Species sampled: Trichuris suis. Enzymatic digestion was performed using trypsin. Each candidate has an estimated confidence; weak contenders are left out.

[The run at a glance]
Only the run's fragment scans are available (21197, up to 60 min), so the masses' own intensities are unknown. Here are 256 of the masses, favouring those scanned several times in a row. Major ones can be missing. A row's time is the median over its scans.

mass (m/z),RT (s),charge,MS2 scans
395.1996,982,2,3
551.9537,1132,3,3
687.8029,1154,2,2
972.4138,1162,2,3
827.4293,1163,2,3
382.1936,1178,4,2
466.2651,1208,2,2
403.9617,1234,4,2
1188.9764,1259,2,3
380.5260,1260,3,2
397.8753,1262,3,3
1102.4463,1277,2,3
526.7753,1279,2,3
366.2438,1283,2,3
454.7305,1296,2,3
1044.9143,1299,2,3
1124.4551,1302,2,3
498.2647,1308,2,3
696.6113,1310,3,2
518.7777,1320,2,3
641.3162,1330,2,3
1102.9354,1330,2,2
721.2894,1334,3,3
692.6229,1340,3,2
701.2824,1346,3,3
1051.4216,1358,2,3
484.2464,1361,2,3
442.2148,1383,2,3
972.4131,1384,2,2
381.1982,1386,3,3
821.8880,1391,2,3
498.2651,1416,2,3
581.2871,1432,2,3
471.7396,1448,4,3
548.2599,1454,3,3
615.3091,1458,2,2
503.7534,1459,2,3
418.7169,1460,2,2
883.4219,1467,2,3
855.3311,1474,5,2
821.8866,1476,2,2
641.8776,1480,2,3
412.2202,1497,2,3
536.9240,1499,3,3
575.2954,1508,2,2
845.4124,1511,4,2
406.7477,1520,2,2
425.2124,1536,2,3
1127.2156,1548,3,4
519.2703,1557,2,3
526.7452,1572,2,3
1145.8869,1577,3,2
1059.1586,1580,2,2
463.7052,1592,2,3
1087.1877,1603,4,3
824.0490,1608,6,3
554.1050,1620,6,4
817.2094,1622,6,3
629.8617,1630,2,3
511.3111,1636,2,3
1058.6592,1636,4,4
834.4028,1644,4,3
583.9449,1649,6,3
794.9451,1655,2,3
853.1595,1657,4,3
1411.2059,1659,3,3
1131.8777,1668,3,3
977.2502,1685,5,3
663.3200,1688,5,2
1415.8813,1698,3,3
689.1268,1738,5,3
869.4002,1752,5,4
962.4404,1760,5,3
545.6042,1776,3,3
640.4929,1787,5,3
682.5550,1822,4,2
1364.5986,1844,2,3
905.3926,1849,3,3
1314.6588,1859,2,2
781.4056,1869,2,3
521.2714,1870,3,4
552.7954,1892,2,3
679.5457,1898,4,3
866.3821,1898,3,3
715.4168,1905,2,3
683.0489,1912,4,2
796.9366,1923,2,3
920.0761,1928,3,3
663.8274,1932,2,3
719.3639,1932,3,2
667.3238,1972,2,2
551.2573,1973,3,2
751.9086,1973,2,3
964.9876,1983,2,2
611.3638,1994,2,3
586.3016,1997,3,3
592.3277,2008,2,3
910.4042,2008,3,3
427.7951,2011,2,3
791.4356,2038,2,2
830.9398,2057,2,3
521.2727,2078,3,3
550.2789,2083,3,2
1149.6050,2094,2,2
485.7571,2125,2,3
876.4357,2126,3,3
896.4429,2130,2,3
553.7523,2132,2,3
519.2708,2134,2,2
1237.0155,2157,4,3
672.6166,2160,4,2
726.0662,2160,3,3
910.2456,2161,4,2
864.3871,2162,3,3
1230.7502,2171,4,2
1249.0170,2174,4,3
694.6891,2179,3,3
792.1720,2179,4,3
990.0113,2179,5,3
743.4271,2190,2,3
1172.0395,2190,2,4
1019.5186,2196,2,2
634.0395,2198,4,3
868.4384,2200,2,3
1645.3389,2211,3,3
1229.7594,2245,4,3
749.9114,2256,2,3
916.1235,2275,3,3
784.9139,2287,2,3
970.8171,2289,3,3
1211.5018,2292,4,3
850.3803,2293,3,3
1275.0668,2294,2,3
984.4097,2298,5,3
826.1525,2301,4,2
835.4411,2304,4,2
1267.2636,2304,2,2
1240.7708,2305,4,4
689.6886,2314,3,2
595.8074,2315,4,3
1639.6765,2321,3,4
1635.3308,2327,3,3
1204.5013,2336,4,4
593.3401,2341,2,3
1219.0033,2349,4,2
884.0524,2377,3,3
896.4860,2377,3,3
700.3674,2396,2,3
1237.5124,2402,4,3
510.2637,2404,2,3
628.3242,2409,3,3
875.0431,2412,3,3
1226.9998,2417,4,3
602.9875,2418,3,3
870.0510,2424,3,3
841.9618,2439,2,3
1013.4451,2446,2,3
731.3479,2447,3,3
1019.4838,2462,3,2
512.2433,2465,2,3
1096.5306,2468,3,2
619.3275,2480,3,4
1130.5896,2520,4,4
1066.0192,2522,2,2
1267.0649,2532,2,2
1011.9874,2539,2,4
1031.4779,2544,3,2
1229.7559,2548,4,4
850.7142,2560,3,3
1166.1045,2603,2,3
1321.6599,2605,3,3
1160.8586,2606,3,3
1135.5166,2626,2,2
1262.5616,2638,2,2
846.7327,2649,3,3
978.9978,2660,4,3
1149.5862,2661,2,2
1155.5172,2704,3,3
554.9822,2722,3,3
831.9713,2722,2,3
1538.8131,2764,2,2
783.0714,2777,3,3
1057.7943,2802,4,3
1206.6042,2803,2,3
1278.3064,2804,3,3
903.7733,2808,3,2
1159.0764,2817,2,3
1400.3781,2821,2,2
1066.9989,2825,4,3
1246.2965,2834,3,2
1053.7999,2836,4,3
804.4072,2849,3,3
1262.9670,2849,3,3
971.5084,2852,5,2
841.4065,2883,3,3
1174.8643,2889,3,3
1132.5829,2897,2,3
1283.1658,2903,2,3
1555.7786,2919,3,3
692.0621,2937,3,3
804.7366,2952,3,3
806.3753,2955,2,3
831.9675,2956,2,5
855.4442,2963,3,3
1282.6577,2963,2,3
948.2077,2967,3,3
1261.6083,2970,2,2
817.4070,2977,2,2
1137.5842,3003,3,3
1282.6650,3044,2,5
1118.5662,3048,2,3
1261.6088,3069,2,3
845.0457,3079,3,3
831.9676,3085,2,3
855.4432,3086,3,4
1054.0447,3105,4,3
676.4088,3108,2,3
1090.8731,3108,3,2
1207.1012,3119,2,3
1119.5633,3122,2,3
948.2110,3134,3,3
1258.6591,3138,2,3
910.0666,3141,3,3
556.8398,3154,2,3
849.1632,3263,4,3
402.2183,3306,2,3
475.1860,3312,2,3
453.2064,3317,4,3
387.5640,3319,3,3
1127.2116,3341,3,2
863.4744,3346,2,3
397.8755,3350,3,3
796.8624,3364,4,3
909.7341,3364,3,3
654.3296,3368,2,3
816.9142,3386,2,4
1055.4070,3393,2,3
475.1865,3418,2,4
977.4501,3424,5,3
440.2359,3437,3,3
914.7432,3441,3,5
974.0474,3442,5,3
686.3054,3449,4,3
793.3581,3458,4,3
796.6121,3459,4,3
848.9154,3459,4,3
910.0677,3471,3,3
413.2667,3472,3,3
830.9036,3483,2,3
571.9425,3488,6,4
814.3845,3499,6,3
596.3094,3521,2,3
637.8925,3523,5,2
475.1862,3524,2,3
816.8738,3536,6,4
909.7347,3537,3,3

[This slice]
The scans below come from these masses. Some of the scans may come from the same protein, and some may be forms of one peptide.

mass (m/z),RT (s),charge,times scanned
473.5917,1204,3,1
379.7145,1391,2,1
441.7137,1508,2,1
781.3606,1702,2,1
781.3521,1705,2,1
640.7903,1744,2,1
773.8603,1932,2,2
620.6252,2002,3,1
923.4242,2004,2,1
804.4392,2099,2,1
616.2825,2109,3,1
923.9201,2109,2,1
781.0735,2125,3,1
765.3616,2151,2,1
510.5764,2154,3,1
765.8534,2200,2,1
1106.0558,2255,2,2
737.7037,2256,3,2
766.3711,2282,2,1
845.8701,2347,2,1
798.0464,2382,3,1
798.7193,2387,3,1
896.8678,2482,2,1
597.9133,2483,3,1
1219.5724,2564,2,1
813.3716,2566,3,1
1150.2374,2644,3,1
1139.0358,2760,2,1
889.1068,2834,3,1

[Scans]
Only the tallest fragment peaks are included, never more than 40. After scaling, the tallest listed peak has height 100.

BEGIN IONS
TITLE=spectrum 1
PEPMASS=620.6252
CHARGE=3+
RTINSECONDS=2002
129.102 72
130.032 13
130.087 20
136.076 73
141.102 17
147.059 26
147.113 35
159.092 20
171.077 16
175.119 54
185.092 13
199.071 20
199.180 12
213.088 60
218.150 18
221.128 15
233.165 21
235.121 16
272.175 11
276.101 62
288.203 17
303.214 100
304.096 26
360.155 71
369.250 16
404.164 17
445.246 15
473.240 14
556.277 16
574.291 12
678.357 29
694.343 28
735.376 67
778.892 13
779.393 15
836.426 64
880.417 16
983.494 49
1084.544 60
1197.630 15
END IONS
Match: C[Carbamidomethyl]E[Methyl]PDFLTFTGPYDKR
P(correct): 90%
Also possible: nothing close
Protein: Major sperm protein (M513_10779, A0A085MYI8)
Fragment matches: 175.119 (y1), 303.214 (y2), 678.357 (y5), 735.376 (y6), 836.426 (y7), 983.494 (y8), 1084.544 (y9), 1197.630 (y10), 778.892 (y13(2+)), 304.096 (b2), 276.101 (a2), 185.092 (internal PD-28), 213.088 (internal PD), 360.155 (internal PDF), 473.240 (internal PDFL), 574.291 (internal PDFLT), 136.076 (immonium Y), 779.393 (y13(2+) iso1)

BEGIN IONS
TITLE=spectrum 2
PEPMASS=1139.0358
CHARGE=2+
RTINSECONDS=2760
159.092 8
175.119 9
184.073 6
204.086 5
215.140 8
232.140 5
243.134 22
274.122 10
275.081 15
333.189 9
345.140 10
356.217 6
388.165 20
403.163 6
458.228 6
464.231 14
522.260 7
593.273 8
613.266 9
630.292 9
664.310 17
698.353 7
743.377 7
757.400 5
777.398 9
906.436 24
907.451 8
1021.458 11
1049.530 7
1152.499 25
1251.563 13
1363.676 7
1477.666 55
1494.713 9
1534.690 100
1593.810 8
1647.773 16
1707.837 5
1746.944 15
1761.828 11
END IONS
Match: LEIC[Carbamidomethyl]NLGPEVMDEIAEMTGR
P(correct): 99%
Also possible: nothing close
Protein: Calpain catalytic domain-containing protein (M513_10306, A0A085LV26)
Fragment matches: 175.119 (y1), 232.140 (y2), 333.189 (y3), 464.231 (y4), 593.273 (y5), 664.310 (y6), 777.398 (y7), 906.436 (y8), 1021.458 (y9), 1152.499 (y10), 1251.563 (y11), 1477.666 (y13), 1534.690 (y14), 1647.773 (y15), 1761.828 (y16), 243.134 (b2), 356.217 (b3), 630.292 (b5), 743.377 (b6), 613.266 (b5-17), 215.140 (a2), 274.122 (internal IC[Carbamidomethyl]), 275.081 (internal C[Carbamidomethyl]N), 388.165 (internal IC[Carbamidomethyl]N), 403.163 (internal EIC[Carbamidomethyl])

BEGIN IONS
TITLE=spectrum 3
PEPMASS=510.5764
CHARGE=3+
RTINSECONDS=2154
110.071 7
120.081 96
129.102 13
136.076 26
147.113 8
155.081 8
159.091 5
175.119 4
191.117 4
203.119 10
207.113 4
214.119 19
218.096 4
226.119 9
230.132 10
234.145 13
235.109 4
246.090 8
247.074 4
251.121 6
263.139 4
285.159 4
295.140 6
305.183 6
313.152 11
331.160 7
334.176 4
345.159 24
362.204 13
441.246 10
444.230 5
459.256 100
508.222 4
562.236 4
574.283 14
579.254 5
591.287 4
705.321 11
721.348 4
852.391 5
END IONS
Match: VNMVYAFMDPGASK
P(correct): 99%
Also possible: nothing close
Protein: Major sperm protein (M513_10779, A0A085MYI8)
Fragment matches: 147.113 (y1), 234.145 (y2), 305.183 (y3), 362.204 (y4), 459.256 (y5), 230.132 (y5(2+)), 574.283 (y6), 705.321 (y7), 852.391 (y8), 214.119 (b2), 345.159 (b3), 444.230 (b4), 129.102 (y1-18), 441.246 (y5-18), 155.081 (internal PG), 207.113 (internal YA-28), 218.096 (internal NM-28), 226.119 (internal PGA), 235.109 (internal YA), 246.090 (internal NM), 247.074 (internal MD), 263.139 (internal VY), 313.152 (internal PGAS), 334.176 (internal VYA), 508.222 (internal NMVY), 120.081 (immonium F), 136.076 (immonium Y)

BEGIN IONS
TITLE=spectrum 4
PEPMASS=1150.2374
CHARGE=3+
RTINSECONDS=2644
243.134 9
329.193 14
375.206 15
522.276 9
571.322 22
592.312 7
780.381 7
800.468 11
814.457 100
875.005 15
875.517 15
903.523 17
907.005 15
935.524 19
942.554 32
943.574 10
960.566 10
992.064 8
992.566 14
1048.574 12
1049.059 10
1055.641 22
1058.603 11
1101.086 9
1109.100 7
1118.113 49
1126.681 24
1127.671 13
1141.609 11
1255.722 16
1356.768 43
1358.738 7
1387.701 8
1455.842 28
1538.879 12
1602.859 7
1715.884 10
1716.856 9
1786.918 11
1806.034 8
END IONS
Match: ELLGEFGFDADGTPVIAGSALC[Carbamidomethyl]ALQDTKPEIGR picked at isotope +1
P(correct): 90%
Also possible: nothing close
Protein: Elongation factor Tu, mitochondrial (M513_00587, A0A085MMB5)
Fragment matches: 571.322 (y5), 800.468 (y7), 522.276 (y9(2+)), 1387.701 (y12), 1715.884 (y16), 1786.918 (y17), 1048.574 (y20(2+)), 243.134 (b2)

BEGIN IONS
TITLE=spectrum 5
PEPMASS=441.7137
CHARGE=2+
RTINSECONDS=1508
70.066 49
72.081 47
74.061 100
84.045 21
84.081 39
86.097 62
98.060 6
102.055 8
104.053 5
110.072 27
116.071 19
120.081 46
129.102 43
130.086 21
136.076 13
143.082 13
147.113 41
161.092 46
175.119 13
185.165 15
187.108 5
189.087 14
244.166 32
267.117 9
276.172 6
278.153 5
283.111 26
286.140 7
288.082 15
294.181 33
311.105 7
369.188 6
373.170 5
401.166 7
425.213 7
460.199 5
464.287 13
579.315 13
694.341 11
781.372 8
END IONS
Match: TSDN[Deamidated]GLFK
P(correct): 99%
Also possible: nothing close
Protein: Major sperm protein (M513_10779, A0A085MYI8)
Fragment matches: 147.113 (y1), 294.181 (y2), 464.287 (y4), 579.315 (y5), 694.341 (y6), 781.372 (y7), 189.087 (b2), 129.102 (y1-18), 130.086 (y1-17), 276.172 (y2-18), 74.061 (a1), 161.092 (a2), 286.140 (internal N[Deamidated]GL), 288.082 (internal DN[Deamidated]G), 401.166 (internal DN[Deamidated]GL), 84.081 (immonium K-17), 86.097 (immonium L/I), 120.081 (immonium F)

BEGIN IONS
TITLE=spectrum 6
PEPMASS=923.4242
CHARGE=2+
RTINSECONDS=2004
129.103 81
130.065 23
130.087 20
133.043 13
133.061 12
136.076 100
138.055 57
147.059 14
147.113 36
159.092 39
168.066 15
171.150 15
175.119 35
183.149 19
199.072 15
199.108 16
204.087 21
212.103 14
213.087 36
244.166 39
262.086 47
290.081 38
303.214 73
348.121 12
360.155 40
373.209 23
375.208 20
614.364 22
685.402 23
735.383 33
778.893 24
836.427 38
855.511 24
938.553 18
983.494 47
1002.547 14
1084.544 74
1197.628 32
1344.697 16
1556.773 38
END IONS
Relative to scan 1, the neutral mass is about 14.02 Da lighter. The peaks in common include scan 1's y1, y2, y6, y7, y8, y9, y10 and y13(2+). Shifted by that mass: scan 1's b2 to 290.081.
Match: C[Carbamidomethyl]EPDFLTFTGPYDKR
P(correct): 99%
Also possible: nothing close
Protein: Major sperm protein (M513_10779, A0A085MYI8)
Fragment matches: 175.119 (y1), 303.214 (y2), 735.383 (y6), 836.427 (y7), 983.494 (y8), 1084.544 (y9), 1197.628 (y10), 1344.697 (y11), 1556.773 (y13), 778.893 (y13(2+)), 290.081 (b2), 133.043 (a1), 262.086 (a2), 213.087 (internal PD), 360.155 (internal PDF), 136.076 (immonium Y)

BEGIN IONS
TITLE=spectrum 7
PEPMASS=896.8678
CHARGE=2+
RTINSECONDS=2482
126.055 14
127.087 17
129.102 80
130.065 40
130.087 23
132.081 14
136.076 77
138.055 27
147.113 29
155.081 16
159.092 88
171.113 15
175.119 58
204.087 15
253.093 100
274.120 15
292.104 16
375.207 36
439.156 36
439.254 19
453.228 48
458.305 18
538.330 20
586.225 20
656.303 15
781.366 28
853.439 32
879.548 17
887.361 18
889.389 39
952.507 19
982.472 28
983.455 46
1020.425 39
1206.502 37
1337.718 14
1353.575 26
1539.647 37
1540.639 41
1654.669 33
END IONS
Match: HDGEFWMSFSDFMR picked at isotope +1
P(correct): 99%
Also possible: nothing close
Protein: Calpain catalytic domain-containing protein (M513_10306, A0A085LV26)
Fragment matches: 175.119 (y1), 453.228 (y3), 889.389 (y7), 1020.425 (y8), 1206.502 (y9), 1353.575 (y10), 1539.647 (y12), 1654.669 (y13), 253.093 (b2), 439.156 (b4), 586.225 (b5), 292.104 (b3-18), 887.361 (precursor-18(2+)), 159.092 (immonium W), 1540.639 (y12 iso1)

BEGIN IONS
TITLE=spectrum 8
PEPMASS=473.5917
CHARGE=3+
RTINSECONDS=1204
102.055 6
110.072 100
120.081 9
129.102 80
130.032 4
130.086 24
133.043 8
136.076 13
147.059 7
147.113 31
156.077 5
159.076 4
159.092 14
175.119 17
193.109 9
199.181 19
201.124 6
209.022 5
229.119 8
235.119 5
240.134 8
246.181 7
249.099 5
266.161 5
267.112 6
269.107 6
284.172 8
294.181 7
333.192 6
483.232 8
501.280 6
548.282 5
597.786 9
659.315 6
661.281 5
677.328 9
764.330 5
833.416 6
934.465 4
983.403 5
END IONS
Match: VKGTVTGVETYHK
P(correct): 95%
Also possible: nothing close
Protein: Elongation factor Tu, mitochondrial (M513_00587, A0A085MMB5)
Fragment matches: 147.113 (y1), 284.172 (y2), 548.282 (y4), 677.328 (y5), 833.416 (y7), 934.465 (y8), 129.102 (y1-18), 130.086 (y1-17), 266.161 (y2-18), 659.315 (y5-18), 159.076 (internal GT), 201.124 (internal TV), 229.119 (internal VE), 102.055 (immonium E), 110.072 (immonium H), 136.076 (immonium Y)

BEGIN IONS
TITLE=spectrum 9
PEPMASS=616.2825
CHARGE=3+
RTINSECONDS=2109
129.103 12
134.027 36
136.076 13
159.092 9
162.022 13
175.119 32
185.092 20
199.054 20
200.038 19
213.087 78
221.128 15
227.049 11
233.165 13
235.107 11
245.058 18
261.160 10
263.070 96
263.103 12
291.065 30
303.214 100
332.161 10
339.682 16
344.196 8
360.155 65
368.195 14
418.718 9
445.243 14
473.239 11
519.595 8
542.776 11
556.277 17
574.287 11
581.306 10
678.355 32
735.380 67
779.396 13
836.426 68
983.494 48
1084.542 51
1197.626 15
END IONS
Match: C[Carbamidomethyl]EPDFLTFTGPYDKR picked at isotope +1
P(correct): 90%
Also possible: nothing close
Protein: Major sperm protein (M513_10779, A0A085MYI8)
Fragment matches: 175.119 (y1), 303.214 (y2), 581.306 (y4), 678.355 (y5), 339.682 (y5(2+)), 735.380 (y6), 368.195 (y6(2+)), 836.426 (y7), 418.718 (y7(2+)), 983.494 (y8), 1084.542 (y9), 542.776 (y9(2+)), 1197.626 (y10), 519.595 (y13(3+)), 185.092 (internal PD-28), 213.087 (internal PD), 233.165 (internal FL-28), 235.107 (internal DF-28), 261.160 (internal FL), 263.103 (internal DF), 360.155 (internal PDF), 473.239 (internal PDFL), 574.287 (internal PDFLT), 136.076 (immonium Y)

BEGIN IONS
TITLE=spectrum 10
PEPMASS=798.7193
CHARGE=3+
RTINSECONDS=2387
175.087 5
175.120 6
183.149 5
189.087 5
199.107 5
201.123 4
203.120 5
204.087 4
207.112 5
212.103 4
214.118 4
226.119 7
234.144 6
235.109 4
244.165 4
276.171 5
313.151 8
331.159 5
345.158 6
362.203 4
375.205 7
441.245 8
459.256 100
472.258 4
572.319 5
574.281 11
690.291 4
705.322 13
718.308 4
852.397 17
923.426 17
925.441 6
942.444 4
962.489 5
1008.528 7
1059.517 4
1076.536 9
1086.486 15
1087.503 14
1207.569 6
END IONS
Match: TSDNGLFKVNMVYAFMDPGASK picked at isotope +2
P(correct): 99%
Also possible: nothing close
Protein: Major sperm protein (M513_10779, A0A085MYI8)
Fragment matches: 234.144 (y2), 362.203 (y4), 459.256 (y5), 574.281 (y6), 705.322 (y7), 852.397 (y8), 923.426 (y9), 1086.486 (y10), 189.087 (b2), 962.489 (b9), 1076.536 (b10), 1207.569 (b11), 441.245 (y5-18), 718.308 (b7-17), 1059.517 (b10-17), 207.112 (internal YA-28), 214.118 (internal VN), 226.119 (internal PGA), 235.109 (internal YA), 276.171 (internal FK), 313.151 (internal PGAS), 345.158 (internal VNM)

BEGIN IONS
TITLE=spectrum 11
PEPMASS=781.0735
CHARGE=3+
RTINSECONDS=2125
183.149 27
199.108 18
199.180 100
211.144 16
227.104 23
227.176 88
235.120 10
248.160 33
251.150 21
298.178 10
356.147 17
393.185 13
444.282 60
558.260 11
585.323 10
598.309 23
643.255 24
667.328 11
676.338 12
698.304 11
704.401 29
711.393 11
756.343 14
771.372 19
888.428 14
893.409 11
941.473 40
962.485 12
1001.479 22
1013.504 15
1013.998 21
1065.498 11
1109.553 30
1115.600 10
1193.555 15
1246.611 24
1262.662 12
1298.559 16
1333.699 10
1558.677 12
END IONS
Match: IILPEEATDIHFEEPYPVTK
P(correct): 90%
Also possible: nothing close
Protein: Dolichyl-diphosphooligosaccharide--protein glycosyltransferase subunit 1 (M513_00266, A0A085NEH0)
Fragment matches: 248.160 (y2), 444.282 (y4), 704.401 (y6), 962.485 (y8), 1109.553 (y9), 1246.611 (y10), 888.428 (y15(2+)), 1001.479 (y17(2+)), 227.176 (b2), 199.180 (a2), 183.149 (internal LP-28), 199.108 (internal PE-28), 211.144 (internal LP), 227.104 (internal PE), 251.150 (internal IH), 298.178 (internal PVT), 356.147 (internal PEE), 643.255 (internal PEEATD)

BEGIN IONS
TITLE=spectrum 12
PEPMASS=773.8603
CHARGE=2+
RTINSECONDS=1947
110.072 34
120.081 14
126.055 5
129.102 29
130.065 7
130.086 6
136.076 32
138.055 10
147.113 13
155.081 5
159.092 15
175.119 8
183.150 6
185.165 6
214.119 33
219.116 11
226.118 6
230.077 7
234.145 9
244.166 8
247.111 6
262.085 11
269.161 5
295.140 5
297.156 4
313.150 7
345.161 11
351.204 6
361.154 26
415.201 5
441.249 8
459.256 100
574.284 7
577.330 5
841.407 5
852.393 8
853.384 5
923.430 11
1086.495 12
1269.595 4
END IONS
Match: VNM[Oxidation]VYAFMDPGASK picked at isotope +1
P(correct): 99%
Also possible: nothing close
Protein: Major sperm protein (M513_10779, A0A085MYI8)
Fragment matches: 147.113 (y1), 234.145 (y2), 459.256 (y5), 574.284 (y6), 852.393 (y8), 923.430 (y9), 1086.495 (y10), 214.119 (b2), 361.154 (b3), 129.102 (y1-18), 130.086 (y1-17), 441.249 (y5-18), 297.156 (b3-64), 155.081 (internal PG), 219.116 (internal M[Oxidation]V-28), 226.118 (internal PGA), 247.111 (internal M[Oxidation]V), 262.085 (internal NM[Oxidation]), 313.150 (internal PGAS), 120.081 (immonium F), 136.076 (immonium Y)

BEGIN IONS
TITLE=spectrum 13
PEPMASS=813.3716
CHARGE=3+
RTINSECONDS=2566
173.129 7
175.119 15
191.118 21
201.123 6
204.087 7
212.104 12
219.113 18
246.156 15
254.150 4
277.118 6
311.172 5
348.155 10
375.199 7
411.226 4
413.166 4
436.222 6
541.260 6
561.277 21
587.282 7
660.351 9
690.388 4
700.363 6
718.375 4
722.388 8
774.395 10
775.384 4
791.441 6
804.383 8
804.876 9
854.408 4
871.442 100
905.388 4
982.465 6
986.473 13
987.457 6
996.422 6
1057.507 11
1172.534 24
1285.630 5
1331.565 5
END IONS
Match: AFELGSLMGC[Carbamidomethyl]SIDADPNVWEAR
P(correct): 99%
Also possible: nothing close
Protein: Calpain catalytic domain-containing protein (M513_10306, A0A085LV26)
Fragment matches: 175.119 (y1), 246.156 (y2), 375.199 (y3), 561.277 (y4), 660.351 (y5), 774.395 (y6), 871.442 (y7), 436.222 (y7(2+)), 986.473 (y8), 1057.507 (y9), 1172.534 (y10), 219.113 (b2), 348.155 (b3), 718.375 (b7), 854.408 (y7-17), 587.282 (b6-18), 700.363 (b7-18), 191.118 (a2), 173.129 (internal SL-28), 201.123 (internal SL), 212.104 (internal PN), 277.118 (internal FE), 311.172 (internal PNV)

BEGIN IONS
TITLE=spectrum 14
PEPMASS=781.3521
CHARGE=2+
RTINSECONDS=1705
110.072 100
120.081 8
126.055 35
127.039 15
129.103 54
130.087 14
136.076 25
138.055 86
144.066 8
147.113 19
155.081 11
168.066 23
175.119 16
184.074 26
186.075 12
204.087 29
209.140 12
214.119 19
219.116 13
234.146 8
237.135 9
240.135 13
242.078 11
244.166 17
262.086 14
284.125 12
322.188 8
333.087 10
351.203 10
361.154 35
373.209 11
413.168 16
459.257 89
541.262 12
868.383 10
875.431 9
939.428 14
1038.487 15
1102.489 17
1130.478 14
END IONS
Compared with scan 3, this peptide measures about 31.98 Da heavier. Recurring here: scan 3's b2, y1, y2 and y5.
Match: VNM[Oxidation]VYAFM[Oxidation]DPGASK
P(correct): 99%
Also possible: nothing close
Protein: Major sperm protein (M513_10779, A0A085MYI8)
Fragment matches: 147.113 (y1), 234.146 (y2), 459.257 (y5), 868.383 (y8), 939.428 (y9), 1102.489 (y10), 214.119 (b2), 361.154 (b3), 129.103 (y1-18), 130.087 (y1-17), 875.431 (y9-64), 1038.487 (y10-64), 120.081 (immonium F), 136.076 (immonium Y)

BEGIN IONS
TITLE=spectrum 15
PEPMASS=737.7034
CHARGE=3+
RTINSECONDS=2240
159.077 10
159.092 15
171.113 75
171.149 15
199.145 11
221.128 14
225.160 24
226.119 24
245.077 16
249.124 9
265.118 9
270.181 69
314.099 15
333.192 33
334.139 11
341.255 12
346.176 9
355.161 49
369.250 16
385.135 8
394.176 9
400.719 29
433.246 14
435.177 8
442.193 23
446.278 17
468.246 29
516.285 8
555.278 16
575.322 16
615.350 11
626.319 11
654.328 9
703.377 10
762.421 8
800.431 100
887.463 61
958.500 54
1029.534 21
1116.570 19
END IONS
Match: VAVVYTFADESAASPQEIWK
P(correct): 99%
Also possible: nothing close
Protein: Major sperm protein (M513_10779, A0A085MYI8)
Fragment matches: 333.192 (y2), 446.278 (y3), 575.322 (y4), 703.377 (y5), 800.431 (y6), 400.719 (y6(2+)), 887.463 (y7), 958.500 (y8), 1029.534 (y9), 1116.570 (y10), 171.113 (b2), 270.181 (b3), 369.250 (b4), 615.350 (b6-18), 762.421 (b7-18), 341.255 (a4), 159.077 (internal SA), 171.149 (internal VV-28), 199.145 (internal VV), 221.128 (internal TF-28), 226.119 (internal PQ), 245.077 (internal DE), 249.124 (internal TF), 265.118 (internal YT), 334.139 (internal FAD), 355.161 (internal PQE), 433.246 (internal AVVY), 442.193 (internal SPQE), 468.246 (internal PQEI), 654.328 (internal PQEIW), 159.092 (immonium W)

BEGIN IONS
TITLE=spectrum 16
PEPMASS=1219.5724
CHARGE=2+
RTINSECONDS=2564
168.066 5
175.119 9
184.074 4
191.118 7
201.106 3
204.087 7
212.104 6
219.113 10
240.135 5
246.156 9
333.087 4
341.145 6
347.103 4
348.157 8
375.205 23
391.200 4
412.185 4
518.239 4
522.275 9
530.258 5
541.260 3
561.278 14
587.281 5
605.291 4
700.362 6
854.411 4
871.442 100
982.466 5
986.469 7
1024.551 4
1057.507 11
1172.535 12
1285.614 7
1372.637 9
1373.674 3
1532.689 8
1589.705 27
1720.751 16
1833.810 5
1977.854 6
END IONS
The same neutral mass as scan 13, at another charge and at about the same time. Recurring here: that scan's y1, y2, y3, y4, y7, y8, y9 and y10.
Match: AFELGSLMGC[Carbamidomethyl]SIDADPNVWEAR
P(correct): 90%
Also possible: nothing close
Protein: Calpain catalytic domain-containing protein (M513_10306, A0A085LV26)
Fragment matches: 175.119 (y1), 246.156 (y2), 375.205 (y3), 561.278 (y4), 871.442 (y7), 986.469 (y8), 1057.507 (y9), 1172.535 (y10), 1285.614 (y11), 1372.637 (y12), 1532.689 (y13), 1589.705 (y14), 1720.751 (y15), 1833.810 (y16), 1977.854 (y18), 219.113 (b2), 348.157 (b3), 605.291 (b6), 854.411 (y7-17), 201.106 (b2-18), 587.281 (b6-18), 700.362 (b7-18), 191.118 (a2), 212.104 (internal PN)

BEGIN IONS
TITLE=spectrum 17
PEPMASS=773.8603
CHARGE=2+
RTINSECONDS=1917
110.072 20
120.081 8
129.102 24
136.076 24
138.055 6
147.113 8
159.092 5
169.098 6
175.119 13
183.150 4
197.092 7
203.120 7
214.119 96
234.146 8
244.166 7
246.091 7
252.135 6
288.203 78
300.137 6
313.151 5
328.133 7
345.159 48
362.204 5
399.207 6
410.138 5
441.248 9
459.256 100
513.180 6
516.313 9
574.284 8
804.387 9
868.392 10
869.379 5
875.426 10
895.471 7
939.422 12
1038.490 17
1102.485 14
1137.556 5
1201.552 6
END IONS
Match: VNMVYAFM[Oxidation]DPGASK picked at isotope +1
P(correct): 99%
Also possible: nothing close
Protein: Major sperm protein (M513_10779, A0A085MYI8)
Fragment matches: 147.113 (y1), 234.146 (y2), 362.204 (y4), 459.256 (y5), 574.284 (y6), 868.392 (y8), 939.422 (y9), 1102.485 (y10), 1201.552 (y11), 214.119 (b2), 345.159 (b3), 129.102 (y1-18), 441.248 (y5-18), 804.387 (y8-64), 875.426 (y9-64), 1038.490 (y10-64), 1137.556 (y11-64), 197.092 (b2-17), 328.133 (b3-17), 246.091 (internal NM), 313.151 (internal PGAS), 410.138 (internal FM[Oxidation]D), 120.081 (immonium F), 136.076 (immonium Y)

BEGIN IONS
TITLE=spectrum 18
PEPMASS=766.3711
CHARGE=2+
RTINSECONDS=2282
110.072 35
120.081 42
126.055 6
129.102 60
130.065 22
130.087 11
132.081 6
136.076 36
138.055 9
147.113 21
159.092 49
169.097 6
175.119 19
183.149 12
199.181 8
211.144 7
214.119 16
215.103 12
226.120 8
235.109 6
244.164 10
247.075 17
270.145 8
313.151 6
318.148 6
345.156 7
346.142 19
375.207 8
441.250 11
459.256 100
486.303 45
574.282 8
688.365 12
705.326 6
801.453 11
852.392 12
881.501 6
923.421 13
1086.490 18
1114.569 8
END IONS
Match: VNMVYAFMDPGASK picked at isotope +2
P(correct): 60%
Also possible: VN[Deamidated]MVYAFMDPGASK picked at isotope +1 (30%)
Deamidation and a 13C precursor both add about 1 Da.
Protein: Major sperm protein (M513_10779, A0A085MYI8)
Fragment matches (top candidate): 147.113 (y1), 459.256 (y5), 574.282 (y6), 705.326 (y7), 852.392 (y8), 923.421 (y9), 1086.490 (y10), 214.119 (b2), 345.156 (b3), 129.102 (y1-18), 130.087 (y1-17), 441.250 (y5-18), 226.120 (internal PGA), 235.109 (internal YA), 247.075 (internal MD), 313.151 (internal PGAS), 120.081 (immonium F), 136.076 (immonium Y)

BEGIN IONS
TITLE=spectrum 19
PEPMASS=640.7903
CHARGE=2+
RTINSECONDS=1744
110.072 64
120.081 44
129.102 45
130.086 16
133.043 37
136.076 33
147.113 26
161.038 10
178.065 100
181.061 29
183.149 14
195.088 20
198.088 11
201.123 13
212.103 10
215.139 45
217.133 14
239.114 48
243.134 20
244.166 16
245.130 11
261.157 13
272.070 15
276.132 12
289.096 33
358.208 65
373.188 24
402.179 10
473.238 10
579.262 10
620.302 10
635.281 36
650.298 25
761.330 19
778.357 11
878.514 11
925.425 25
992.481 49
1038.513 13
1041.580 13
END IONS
Match: C[Carbamidomethyl]QPFQFDPNK
P(correct): 99%
Also possible: nothing close
Protein: Major sperm protein (M513_10779, A0A085MYI8)
Fragment matches: 147.113 (y1), 261.157 (y2), 358.208 (y3), 473.238 (y4), 620.302 (y5), 992.481 (y8), 289.096 (b2), 129.102 (y1-18), 130.086 (y1-17), 272.070 (b2-17), 133.043 (a1), 373.188 (internal QPF), 635.281 (internal PFQFD), 120.081 (immonium F)

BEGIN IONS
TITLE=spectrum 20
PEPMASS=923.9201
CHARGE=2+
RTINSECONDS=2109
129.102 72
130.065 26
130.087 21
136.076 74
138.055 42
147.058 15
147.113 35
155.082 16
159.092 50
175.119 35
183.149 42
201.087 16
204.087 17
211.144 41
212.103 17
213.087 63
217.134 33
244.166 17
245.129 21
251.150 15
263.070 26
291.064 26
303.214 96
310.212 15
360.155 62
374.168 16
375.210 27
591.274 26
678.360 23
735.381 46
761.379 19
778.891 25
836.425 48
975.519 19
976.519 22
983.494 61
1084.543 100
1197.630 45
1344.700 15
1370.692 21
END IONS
Match: C[Carbamidomethyl]EPDFLTFTGPYDKR picked at isotope +1
P(correct): 90%
Also possible: nothing close
Protein: Major sperm protein (M513_10779, A0A085MYI8)
Fragment matches: 175.119 (y1), 303.214 (y2), 678.360 (y5), 735.381 (y6), 836.425 (y7), 983.494 (y8), 1084.543 (y9), 1197.630 (y10), 1344.700 (y11), 778.891 (y13(2+)), 155.082 (internal GP), 213.087 (internal PD), 360.155 (internal PDF), 136.076 (immonium Y)

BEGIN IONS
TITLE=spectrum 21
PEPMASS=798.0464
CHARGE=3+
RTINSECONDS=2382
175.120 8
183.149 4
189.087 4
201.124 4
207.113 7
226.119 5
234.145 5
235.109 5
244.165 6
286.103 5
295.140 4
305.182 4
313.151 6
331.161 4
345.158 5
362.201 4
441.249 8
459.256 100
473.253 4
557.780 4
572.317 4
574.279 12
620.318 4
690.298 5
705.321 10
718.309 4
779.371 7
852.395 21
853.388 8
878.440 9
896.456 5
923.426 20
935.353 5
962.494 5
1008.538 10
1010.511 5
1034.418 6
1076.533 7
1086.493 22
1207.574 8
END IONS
Relative to scan 3, this peptide measures about 862.41 Da heavier. Shared peaks include that scan's y2, y3, y4, y5, y6, y7 and y8. Moved by the same mass: scan 3's b2 to 1076.533 (b10 here), b3 to 1207.574 (b11 here).
Match: TSDNGLFKVNMVYAFMDPGASK
P(correct): 99%
Also possible: nothing close
Protein: Major sperm protein (M513_10779, A0A085MYI8)
Fragment matches: 234.145 (y2), 305.182 (y3), 362.201 (y4), 459.256 (y5), 574.279 (y6), 705.321 (y7), 852.395 (y8), 923.426 (y9), 1086.493 (y10), 189.087 (b2), 962.494 (b9), 1076.533 (b10), 1207.574 (b11), 441.249 (y5-18), 286.103 (b3-18), 718.309 (b7-17), 207.113 (internal YA-28), 226.119 (internal PGA), 235.109 (internal YA), 313.151 (internal PGAS), 345.158 (internal VNM), 473.253 (internal KVNM)

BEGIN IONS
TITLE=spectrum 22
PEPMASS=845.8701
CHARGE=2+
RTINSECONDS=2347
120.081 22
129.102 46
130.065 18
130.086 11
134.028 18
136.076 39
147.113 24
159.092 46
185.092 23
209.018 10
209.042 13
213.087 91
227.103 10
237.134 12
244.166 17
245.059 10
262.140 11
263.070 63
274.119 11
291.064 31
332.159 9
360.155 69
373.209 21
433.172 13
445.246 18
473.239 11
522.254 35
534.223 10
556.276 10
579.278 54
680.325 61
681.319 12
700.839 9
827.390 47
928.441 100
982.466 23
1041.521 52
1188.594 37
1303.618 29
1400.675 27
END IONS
Match: C[Carbamidomethyl]EPDFLTFTGPYDK picked at isotope +1
P(correct): 90%
Also possible: nothing close
Protein: Major sperm protein (M513_10779, A0A085MYI8)
Fragment matches: 147.113 (y1), 262.140 (y2), 522.254 (y4), 579.278 (y5), 680.325 (y6), 827.390 (y7), 928.441 (y8), 1041.521 (y9), 1188.594 (y10), 1303.618 (y11), 1400.675 (y12), 700.839 (y12(2+)), 129.102 (y1-18), 130.086 (y1-17), 185.092 (internal PD-28), 213.087 (internal PD), 227.103 (internal EP), 360.155 (internal PDF), 433.172 (internal GPYD), 473.239 (internal PDFL), 120.081 (immonium F), 136.076 (immonium Y)

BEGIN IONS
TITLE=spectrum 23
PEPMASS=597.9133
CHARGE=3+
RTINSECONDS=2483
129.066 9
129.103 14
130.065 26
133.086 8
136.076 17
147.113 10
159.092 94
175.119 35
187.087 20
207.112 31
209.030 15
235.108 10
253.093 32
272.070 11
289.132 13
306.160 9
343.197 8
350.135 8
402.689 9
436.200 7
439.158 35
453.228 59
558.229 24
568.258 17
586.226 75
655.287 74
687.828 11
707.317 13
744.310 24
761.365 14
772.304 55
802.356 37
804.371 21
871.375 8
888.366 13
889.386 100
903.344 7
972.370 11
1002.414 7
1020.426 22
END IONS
Match: HDGEFWMSFSDFMR
P(correct): 99%
Also possible: nothing close
Protein: Calpain catalytic domain-containing protein (M513_10306, A0A085LV26)
Fragment matches: 175.119 (y1), 306.160 (y2), 453.228 (y3), 568.258 (y4), 655.287 (y5), 802.356 (y6), 889.386 (y7), 1020.426 (y8), 253.093 (b2), 439.158 (b4), 586.226 (b5), 772.304 (b6), 903.344 (b7), 289.132 (y2-17), 436.200 (y3-17), 871.375 (y7-18), 1002.414 (y8-18), 972.370 (b8-18), 558.229 (a5), 744.310 (a6), 207.112 (internal SF-28), 235.108 (internal SF), 350.135 (internal FSD), 159.092 (immonium W)

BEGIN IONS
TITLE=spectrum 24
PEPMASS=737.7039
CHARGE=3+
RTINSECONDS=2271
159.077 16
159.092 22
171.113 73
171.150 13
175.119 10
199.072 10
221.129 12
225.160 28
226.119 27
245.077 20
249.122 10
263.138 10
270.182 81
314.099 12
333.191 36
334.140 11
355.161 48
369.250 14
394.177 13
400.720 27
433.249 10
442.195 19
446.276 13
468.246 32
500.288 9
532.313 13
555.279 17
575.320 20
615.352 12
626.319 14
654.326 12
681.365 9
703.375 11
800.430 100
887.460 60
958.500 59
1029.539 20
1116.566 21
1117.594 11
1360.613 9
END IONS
The same precursor as scan 15. Recurring here: that scan's y4, y5, y6, y6(2+), y7, y8, y9 and y10.
Match: VAVVYTFADESAASPQEIWK
P(correct): 99%
Also possible: nothing close
Protein: Major sperm protein (M513_10779, A0A085MYI8)
Fragment matches: 333.191 (y2), 446.276 (y3), 575.320 (y4), 703.375 (y5), 800.430 (y6), 400.720 (y6(2+)), 887.460 (y7), 958.500 (y8), 1029.539 (y9), 1116.566 (y10), 171.113 (b2), 270.182 (b3), 369.250 (b4), 532.313 (b5), 615.352 (b6-18), 159.077 (internal SA), 221.129 (internal TF-28), 226.119 (internal PQ), 245.077 (internal DE), 249.122 (internal TF), 263.138 (internal VY), 334.140 (internal FAD), 355.161 (internal PQE), 442.195 (internal SPQE), 468.246 (internal PQEI), 654.326 (internal PQEIW), 159.092 (immonium W)

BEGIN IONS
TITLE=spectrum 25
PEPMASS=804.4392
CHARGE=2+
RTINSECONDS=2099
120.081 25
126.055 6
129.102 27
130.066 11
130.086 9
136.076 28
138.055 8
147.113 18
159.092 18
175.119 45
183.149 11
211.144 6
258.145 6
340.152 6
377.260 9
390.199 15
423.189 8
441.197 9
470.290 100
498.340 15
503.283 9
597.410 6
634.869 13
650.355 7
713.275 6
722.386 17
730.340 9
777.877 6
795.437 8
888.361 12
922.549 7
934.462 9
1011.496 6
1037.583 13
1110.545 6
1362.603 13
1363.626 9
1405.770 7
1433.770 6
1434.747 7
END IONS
Match: [Gln->pyro-Glu]-QVETLDGERVPLLR
P(correct): 90%
Also possible: nothing close
Protein: Calpain catalytic domain-containing protein (M513_10306, A0A085LV26)
Fragment matches: 175.119 (y1), 498.340 (y4), 597.410 (y5), 470.290 (y8(2+)), 634.869 (y11(2+)), 340.152 (b3), 441.197 (b4), 1110.545 (b10), 1433.770 (b13), 922.549 (y8-17), 1037.583 (y9-17), 423.189 (b4-18), 1405.770 (a13), 795.437 (precursor-18(2+)), 183.149 (internal PL-28), 211.144 (internal PL)

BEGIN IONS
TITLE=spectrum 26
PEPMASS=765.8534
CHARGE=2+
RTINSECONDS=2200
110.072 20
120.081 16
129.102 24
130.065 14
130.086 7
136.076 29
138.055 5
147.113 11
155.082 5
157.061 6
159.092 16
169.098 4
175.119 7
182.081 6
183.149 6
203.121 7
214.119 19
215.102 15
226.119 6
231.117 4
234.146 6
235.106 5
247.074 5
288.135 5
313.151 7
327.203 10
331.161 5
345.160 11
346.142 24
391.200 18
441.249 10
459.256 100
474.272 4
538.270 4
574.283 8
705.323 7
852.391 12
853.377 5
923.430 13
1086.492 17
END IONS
Against scan 3, the neutral mass is about 0.98 Da heavier. Recurring here: scan 3's y1, y2, y5, y6, y7 and y8. Shifted by that mass: scan 3's b2 to 215.102, b3 to 346.142.
Match: VN[Deamidated]MVYAFMDPGASK
P(correct): 95%
Also possible: nothing close
Protein: Major sperm protein (M513_10779, A0A085MYI8)
Fragment matches: 147.113 (y1), 234.146 (y2), 459.256 (y5), 574.283 (y6), 705.323 (y7), 852.391 (y8), 923.430 (y9), 1086.492 (y10), 215.102 (b2), 346.142 (b3), 129.102 (y1-18), 130.086 (y1-17), 441.249 (y5-18), 155.082 (internal PG), 203.121 (internal MV-28), 226.119 (internal PGA), 231.117 (internal MV), 235.106 (internal YA), 247.074 (internal N[Deamidated]M), 313.151 (internal PGAS), 120.081 (immonium F), 136.076 (immonium Y)

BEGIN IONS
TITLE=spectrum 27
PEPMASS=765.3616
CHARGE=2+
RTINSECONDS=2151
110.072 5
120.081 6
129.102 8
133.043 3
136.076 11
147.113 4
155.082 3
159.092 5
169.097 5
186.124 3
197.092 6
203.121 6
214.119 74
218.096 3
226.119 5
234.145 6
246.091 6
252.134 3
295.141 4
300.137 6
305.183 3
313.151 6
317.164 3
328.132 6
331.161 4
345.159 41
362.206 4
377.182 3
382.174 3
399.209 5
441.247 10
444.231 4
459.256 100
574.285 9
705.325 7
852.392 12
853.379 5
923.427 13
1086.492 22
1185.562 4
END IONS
Same neutral mass as scan 3, at another charge and at about the same time. Recurring here: scan 3's y1, y2, y3, y4, y5, y6, y7 and y8.
Match: VNMVYAFMDPGASK
P(correct): 99%
Also possible: nothing close
Protein: Major sperm protein (M513_10779, A0A085MYI8)
Fragment matches: 147.113 (y1), 234.145 (y2), 305.183 (y3), 362.206 (y4), 459.256 (y5), 574.285 (y6), 705.325 (y7), 852.392 (y8), 923.427 (y9), 1086.492 (y10), 1185.562 (y11), 214.119 (b2), 345.159 (b3), 444.231 (b4), 129.102 (y1-18), 441.247 (y5-18), 197.092 (b2-17), 328.132 (b3-17), 186.124 (a2), 317.164 (a3), 155.082 (internal PG), 218.096 (internal NM-28), 226.119 (internal PGA), 246.091 (internal NM), 313.151 (internal PGAS), 382.174 (internal YAF), 120.081 (immonium F), 136.076 (immonium Y)

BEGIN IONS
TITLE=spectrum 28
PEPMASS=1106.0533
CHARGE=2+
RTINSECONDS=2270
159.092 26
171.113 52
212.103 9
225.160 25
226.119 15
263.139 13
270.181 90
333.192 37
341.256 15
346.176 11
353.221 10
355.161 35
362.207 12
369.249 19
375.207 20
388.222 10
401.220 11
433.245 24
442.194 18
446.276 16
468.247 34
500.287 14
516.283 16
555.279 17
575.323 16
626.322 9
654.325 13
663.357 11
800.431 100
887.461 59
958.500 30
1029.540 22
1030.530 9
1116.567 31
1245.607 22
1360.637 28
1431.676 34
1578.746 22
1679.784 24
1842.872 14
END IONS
Same neutral mass as scan 24, in a different charge state and at about the same time. Recurring here: that scan's y2, y3, y4, y6, y7, y8, y9 and y10.
Match: VAVVYTFADESAASPQEIWK
P(correct): 99%
Also possible: nothing close
Protein: Major sperm protein (M513_10779, A0A085MYI8)
Fragment matches: 333.192 (y2), 446.276 (y3), 575.323 (y4), 800.431 (y6), 887.461 (y7), 958.500 (y8), 1029.540 (y9), 1116.567 (y10), 1245.607 (y11), 1360.637 (y12), 1431.676 (y13), 1578.746 (y14), 1679.784 (y15), 171.113 (b2), 270.181 (b3), 369.249 (b4), 341.256 (a4), 226.119 (internal PQ), 263.139 (internal VY), 355.161 (internal PQE), 362.207 (internal VVY), 433.245 (internal AVVY), 442.194 (internal SPQE), 468.247 (internal PQEI), 654.325 (internal PQEIW), 159.092 (immonium W)

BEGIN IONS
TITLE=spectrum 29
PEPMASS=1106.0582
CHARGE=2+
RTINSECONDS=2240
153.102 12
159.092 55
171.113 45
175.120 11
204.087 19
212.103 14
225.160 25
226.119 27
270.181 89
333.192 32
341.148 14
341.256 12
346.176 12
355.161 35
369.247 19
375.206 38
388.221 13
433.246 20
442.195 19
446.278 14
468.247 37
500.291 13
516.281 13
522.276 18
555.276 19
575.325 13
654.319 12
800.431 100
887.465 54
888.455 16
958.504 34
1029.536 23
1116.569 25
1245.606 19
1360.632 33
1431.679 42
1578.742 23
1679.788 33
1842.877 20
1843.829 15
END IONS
The same precursor as scan 28. Shared peaks include that scan's y8, y9, y10, y11, y12, y13, y14 and y15.
Match: VAVVYTFADESAASPQEIWK
P(correct): 90%
Also possible: nothing close
Protein: Major sperm protein (M513_10779, A0A085MYI8)
Fragment matches: 333.192 (y2), 446.278 (y3), 575.325 (y4), 800.431 (y6), 887.465 (y7), 958.504 (y8), 1029.536 (y9), 1116.569 (y10), 1245.606 (y11), 1360.632 (y12), 1431.679 (y13), 1578.742 (y14), 1679.788 (y15), 1842.877 (y16), 171.113 (b2), 270.181 (b3), 369.247 (b4), 153.102 (b2-18), 341.256 (a4), 226.119 (internal PQ), 355.161 (internal PQE), 433.246 (internal AVVY), 442.195 (internal SPQE), 468.247 (internal PQEI), 159.092 (immonium W)

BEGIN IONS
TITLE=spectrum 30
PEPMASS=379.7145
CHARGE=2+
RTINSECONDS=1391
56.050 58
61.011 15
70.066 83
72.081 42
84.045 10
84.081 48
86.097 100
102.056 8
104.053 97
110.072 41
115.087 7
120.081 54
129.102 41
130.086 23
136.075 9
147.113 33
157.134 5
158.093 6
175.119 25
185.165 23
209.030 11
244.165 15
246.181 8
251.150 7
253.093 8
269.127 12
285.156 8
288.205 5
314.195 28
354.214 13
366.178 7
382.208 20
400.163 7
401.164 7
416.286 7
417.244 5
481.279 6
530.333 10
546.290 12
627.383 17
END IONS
Match: MPNGLVK
P(correct): 95%
Also possible: nothing close
Protein: Calpain catalytic domain-containing protein (M513_10306, A0A085LV26)
Fragment matches: 147.113 (y1), 246.181 (y2), 416.286 (y4), 530.333 (y5), 627.383 (y6), 314.195 (y6(2+)), 400.163 (b4), 129.102 (y1-18), 130.086 (y1-17), 269.127 (internal PNG), 285.156 (internal NGL), 382.208 (internal PNGL), 481.279 (internal PNGLV), 70.066 (immonium P), 72.081 (immonium V), 84.081 (immonium K-17), 86.097 (immonium L/I), 104.053 (immonium M)

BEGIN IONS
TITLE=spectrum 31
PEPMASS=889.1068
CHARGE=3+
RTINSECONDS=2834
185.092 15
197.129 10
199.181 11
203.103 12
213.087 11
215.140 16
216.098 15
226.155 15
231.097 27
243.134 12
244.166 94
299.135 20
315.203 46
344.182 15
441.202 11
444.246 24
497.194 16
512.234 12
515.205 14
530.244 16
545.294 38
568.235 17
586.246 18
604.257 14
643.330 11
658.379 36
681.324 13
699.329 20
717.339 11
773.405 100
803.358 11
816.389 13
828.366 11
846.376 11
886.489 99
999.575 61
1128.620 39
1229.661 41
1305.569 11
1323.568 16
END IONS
Match: GGTTSEALEDFTGGLTELIDLTEAPK
P(correct): 99%
Also possible: nothing close
Protein: Calpain catalytic domain-containing protein (M513_10306, A0A085LV26)
Fragment matches: 244.166 (y2), 315.203 (y3), 444.246 (y4), 545.294 (y5), 658.379 (y6), 773.405 (y7), 886.489 (y8), 999.575 (y9), 1128.620 (y10), 1229.661 (y11), 216.098 (b3), 604.257 (b7), 717.339 (b8), 846.376 (b9), 1323.568 (b14), 226.155 (y2-18), 299.135 (b4-18), 515.205 (b6-18), 586.246 (b7-18), 699.329 (b8-18), 828.366 (b9-18), 1305.569 (b14-18), 185.092 (internal TT-18), 197.129 (internal LT-18), 203.103 (internal TT), 213.087 (internal TE-18), 215.140 (internal LT), 231.097 (internal TE), 243.134 (internal LE), 344.182 (internal LTE)

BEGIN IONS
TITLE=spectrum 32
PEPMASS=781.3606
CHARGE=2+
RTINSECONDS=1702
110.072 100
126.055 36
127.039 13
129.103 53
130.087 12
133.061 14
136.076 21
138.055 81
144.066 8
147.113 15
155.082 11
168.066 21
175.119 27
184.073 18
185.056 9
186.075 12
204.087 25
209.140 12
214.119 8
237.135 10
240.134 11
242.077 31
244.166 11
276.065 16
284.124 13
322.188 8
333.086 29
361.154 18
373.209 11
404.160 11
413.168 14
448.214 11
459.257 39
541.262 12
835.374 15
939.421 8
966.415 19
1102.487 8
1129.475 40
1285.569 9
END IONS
The same precursor as scan 14 and at about the same time. The peaks in common include scan 14's b2, b3, y1, y5, y9 and y10.
Match: VNM[Oxidation]VYAFM[Oxidation]DPGASK
P(correct): 90%
Also possible: nothing close
Protein: Major sperm protein (M513_10779, A0A085MYI8)
Fragment matches: 147.113 (y1), 459.257 (y5), 939.421 (y9), 1102.487 (y10), 214.119 (b2), 361.154 (b3), 129.103 (y1-18), 130.087 (y1-17), 136.076 (immonium Y)

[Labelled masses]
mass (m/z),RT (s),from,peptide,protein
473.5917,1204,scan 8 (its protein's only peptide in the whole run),VKGTVTGVETYHK,"Elongation factor Tu, mitochondrial (A0A085MMB5) (rests on one peptide)"
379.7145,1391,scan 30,MPNGLVK,Calpain catalytic domain-containing protein (A0A085LV26)
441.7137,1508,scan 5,TSDN[Deamidated]GLFK,Major sperm protein (A0A085MYI8)
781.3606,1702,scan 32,VNM[Oxidation]VYAFM[Oxidation]DPGASK,Major sperm protein (A0A085MYI8)
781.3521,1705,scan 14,VNM[Oxidation]VYAFM[Oxidation]DPGASK,Major sperm protein (A0A085MYI8)
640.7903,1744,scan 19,C[Carbamidomethyl]QPFQFDPNK,Major sperm protein (A0A085MYI8)
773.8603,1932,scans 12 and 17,VNMVYAFM[Oxidation]DPGASK picked at isotope +1,Major sperm protein (A0A085MYI8)
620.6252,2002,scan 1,C[Carbamidomethyl]E[Methyl]PDFLTFTGPYDKR,Major sperm protein (A0A085MYI8)
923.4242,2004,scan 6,C[Carbamidomethyl]EPDFLTFTGPYDKR,Major sperm protein (A0A085MYI8)
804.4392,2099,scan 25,[Gln->pyro-Glu]-QVETLDGERVPLLR,Calpain catalytic domain-containing protein (A0A085LV26)
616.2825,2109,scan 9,C[Carbamidomethyl]EPDFLTFTGPYDKR picked at isotope +1,Major sperm protein (A0A085MYI8)
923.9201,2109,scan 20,C[Carbamidomethyl]EPDFLTFTGPYDKR picked at isotope +1,Major sperm protein (A0A085MYI8)
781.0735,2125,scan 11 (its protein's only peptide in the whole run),IILPEEATDIHFEEPYPVTK,Dolichyl-diphosphooligosaccharide--protein glycosyltransferase subunit 1 (A0A085NEH0) (rests on one peptide)
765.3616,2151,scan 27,VNMVYAFMDPGASK,Major sperm protein (A0A085MYI8)
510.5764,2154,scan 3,VNMVYAFMDPGASK,Major sperm protein (A0A085MYI8)
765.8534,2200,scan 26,VN[Deamidated]MVYAFMDPGASK,Major sperm protein (A0A085MYI8)
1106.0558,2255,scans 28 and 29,VAVVYTFADESAASPQEIWK,Major sperm protein (A0A085MYI8)
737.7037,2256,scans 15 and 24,VAVVYTFADESAASPQEIWK,Major sperm protein (A0A085MYI8)
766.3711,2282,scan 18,VNMVYAFMDPGASK picked at isotope +2 (uncertain),Major sperm protein (A0A085MYI8)
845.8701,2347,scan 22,C[Carbamidomethyl]EPDFLTFTGPYDK picked at isotope +1,Major sperm protein (A0A085MYI8)
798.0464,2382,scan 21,TSDNGLFKVNMVYAFMDPGASK,Major sperm protein (A0A085MYI8)
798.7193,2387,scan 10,TSDNGLFKVNMVYAFMDPGASK picked at isotope +2,Major sperm protein (A0A085MYI8)
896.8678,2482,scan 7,HDGEFWMSFSDFMR picked at isotope +1,Calpain catalytic domain-containing protein (A0A085LV26)
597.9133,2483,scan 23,HDGEFWMSFSDFMR,Calpain catalytic domain-containing protein (A0A085LV26)
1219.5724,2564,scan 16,AFELGSLMGC[Carbamidomethyl]SIDADPNVWEAR,Calpain catalytic domain-containing protein (A0A085LV26)
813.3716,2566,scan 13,AFELGSLMGC[Carbamidomethyl]SIDADPNVWEAR,Calpain catalytic domain-containing protein (A0A085LV26)
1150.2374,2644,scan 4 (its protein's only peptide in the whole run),ELLGEFGFDADGTPVIAGSALC[Carbamidomethyl]ALQDTKPEIGR picked at isotope +1,"Elongation factor Tu, mitochondrial (A0A085MMB5) (rests on one peptide)"
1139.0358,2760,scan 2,LEIC[Carbamidomethyl]NLGPEVMDEIAEMTGR,Calpain catalytic domain-containing protein (A0A085LV26)
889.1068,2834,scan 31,GGTTSEALEDFTGGLTELIDLTEAPK,Calpain catalytic domain-containing protein (A0A085LV26)

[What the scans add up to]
- Scans 1, 3, 5, 6, 9, 10, 12, 14, 15, 17, 18, 19, 20, 21, 22, 24, 26, 27, 28, 29 and 32: 7 peptides of Major sperm protein (M513_10779, A0A085MYI8). These scans cover residues 9-23, 44-65, 71-80 and 86-105 of its 251 residues.
- Scans 2, 7, 13, 16, 23, 25, 30 and 31: 6 peptides of Calpain catalytic domain-containing protein (M513_10306, A0A085LV26). These scans cover residues 516-541, 550-578, 589-602, 641-654 and 659-678 of its 835 residues.
- Scans 4 and 8: 2 peptides of Elongation factor Tu, mitochondrial (M513_00587, A0A085MMB5). These scans cover residues 200-232 and 298-310 of its 697 residues.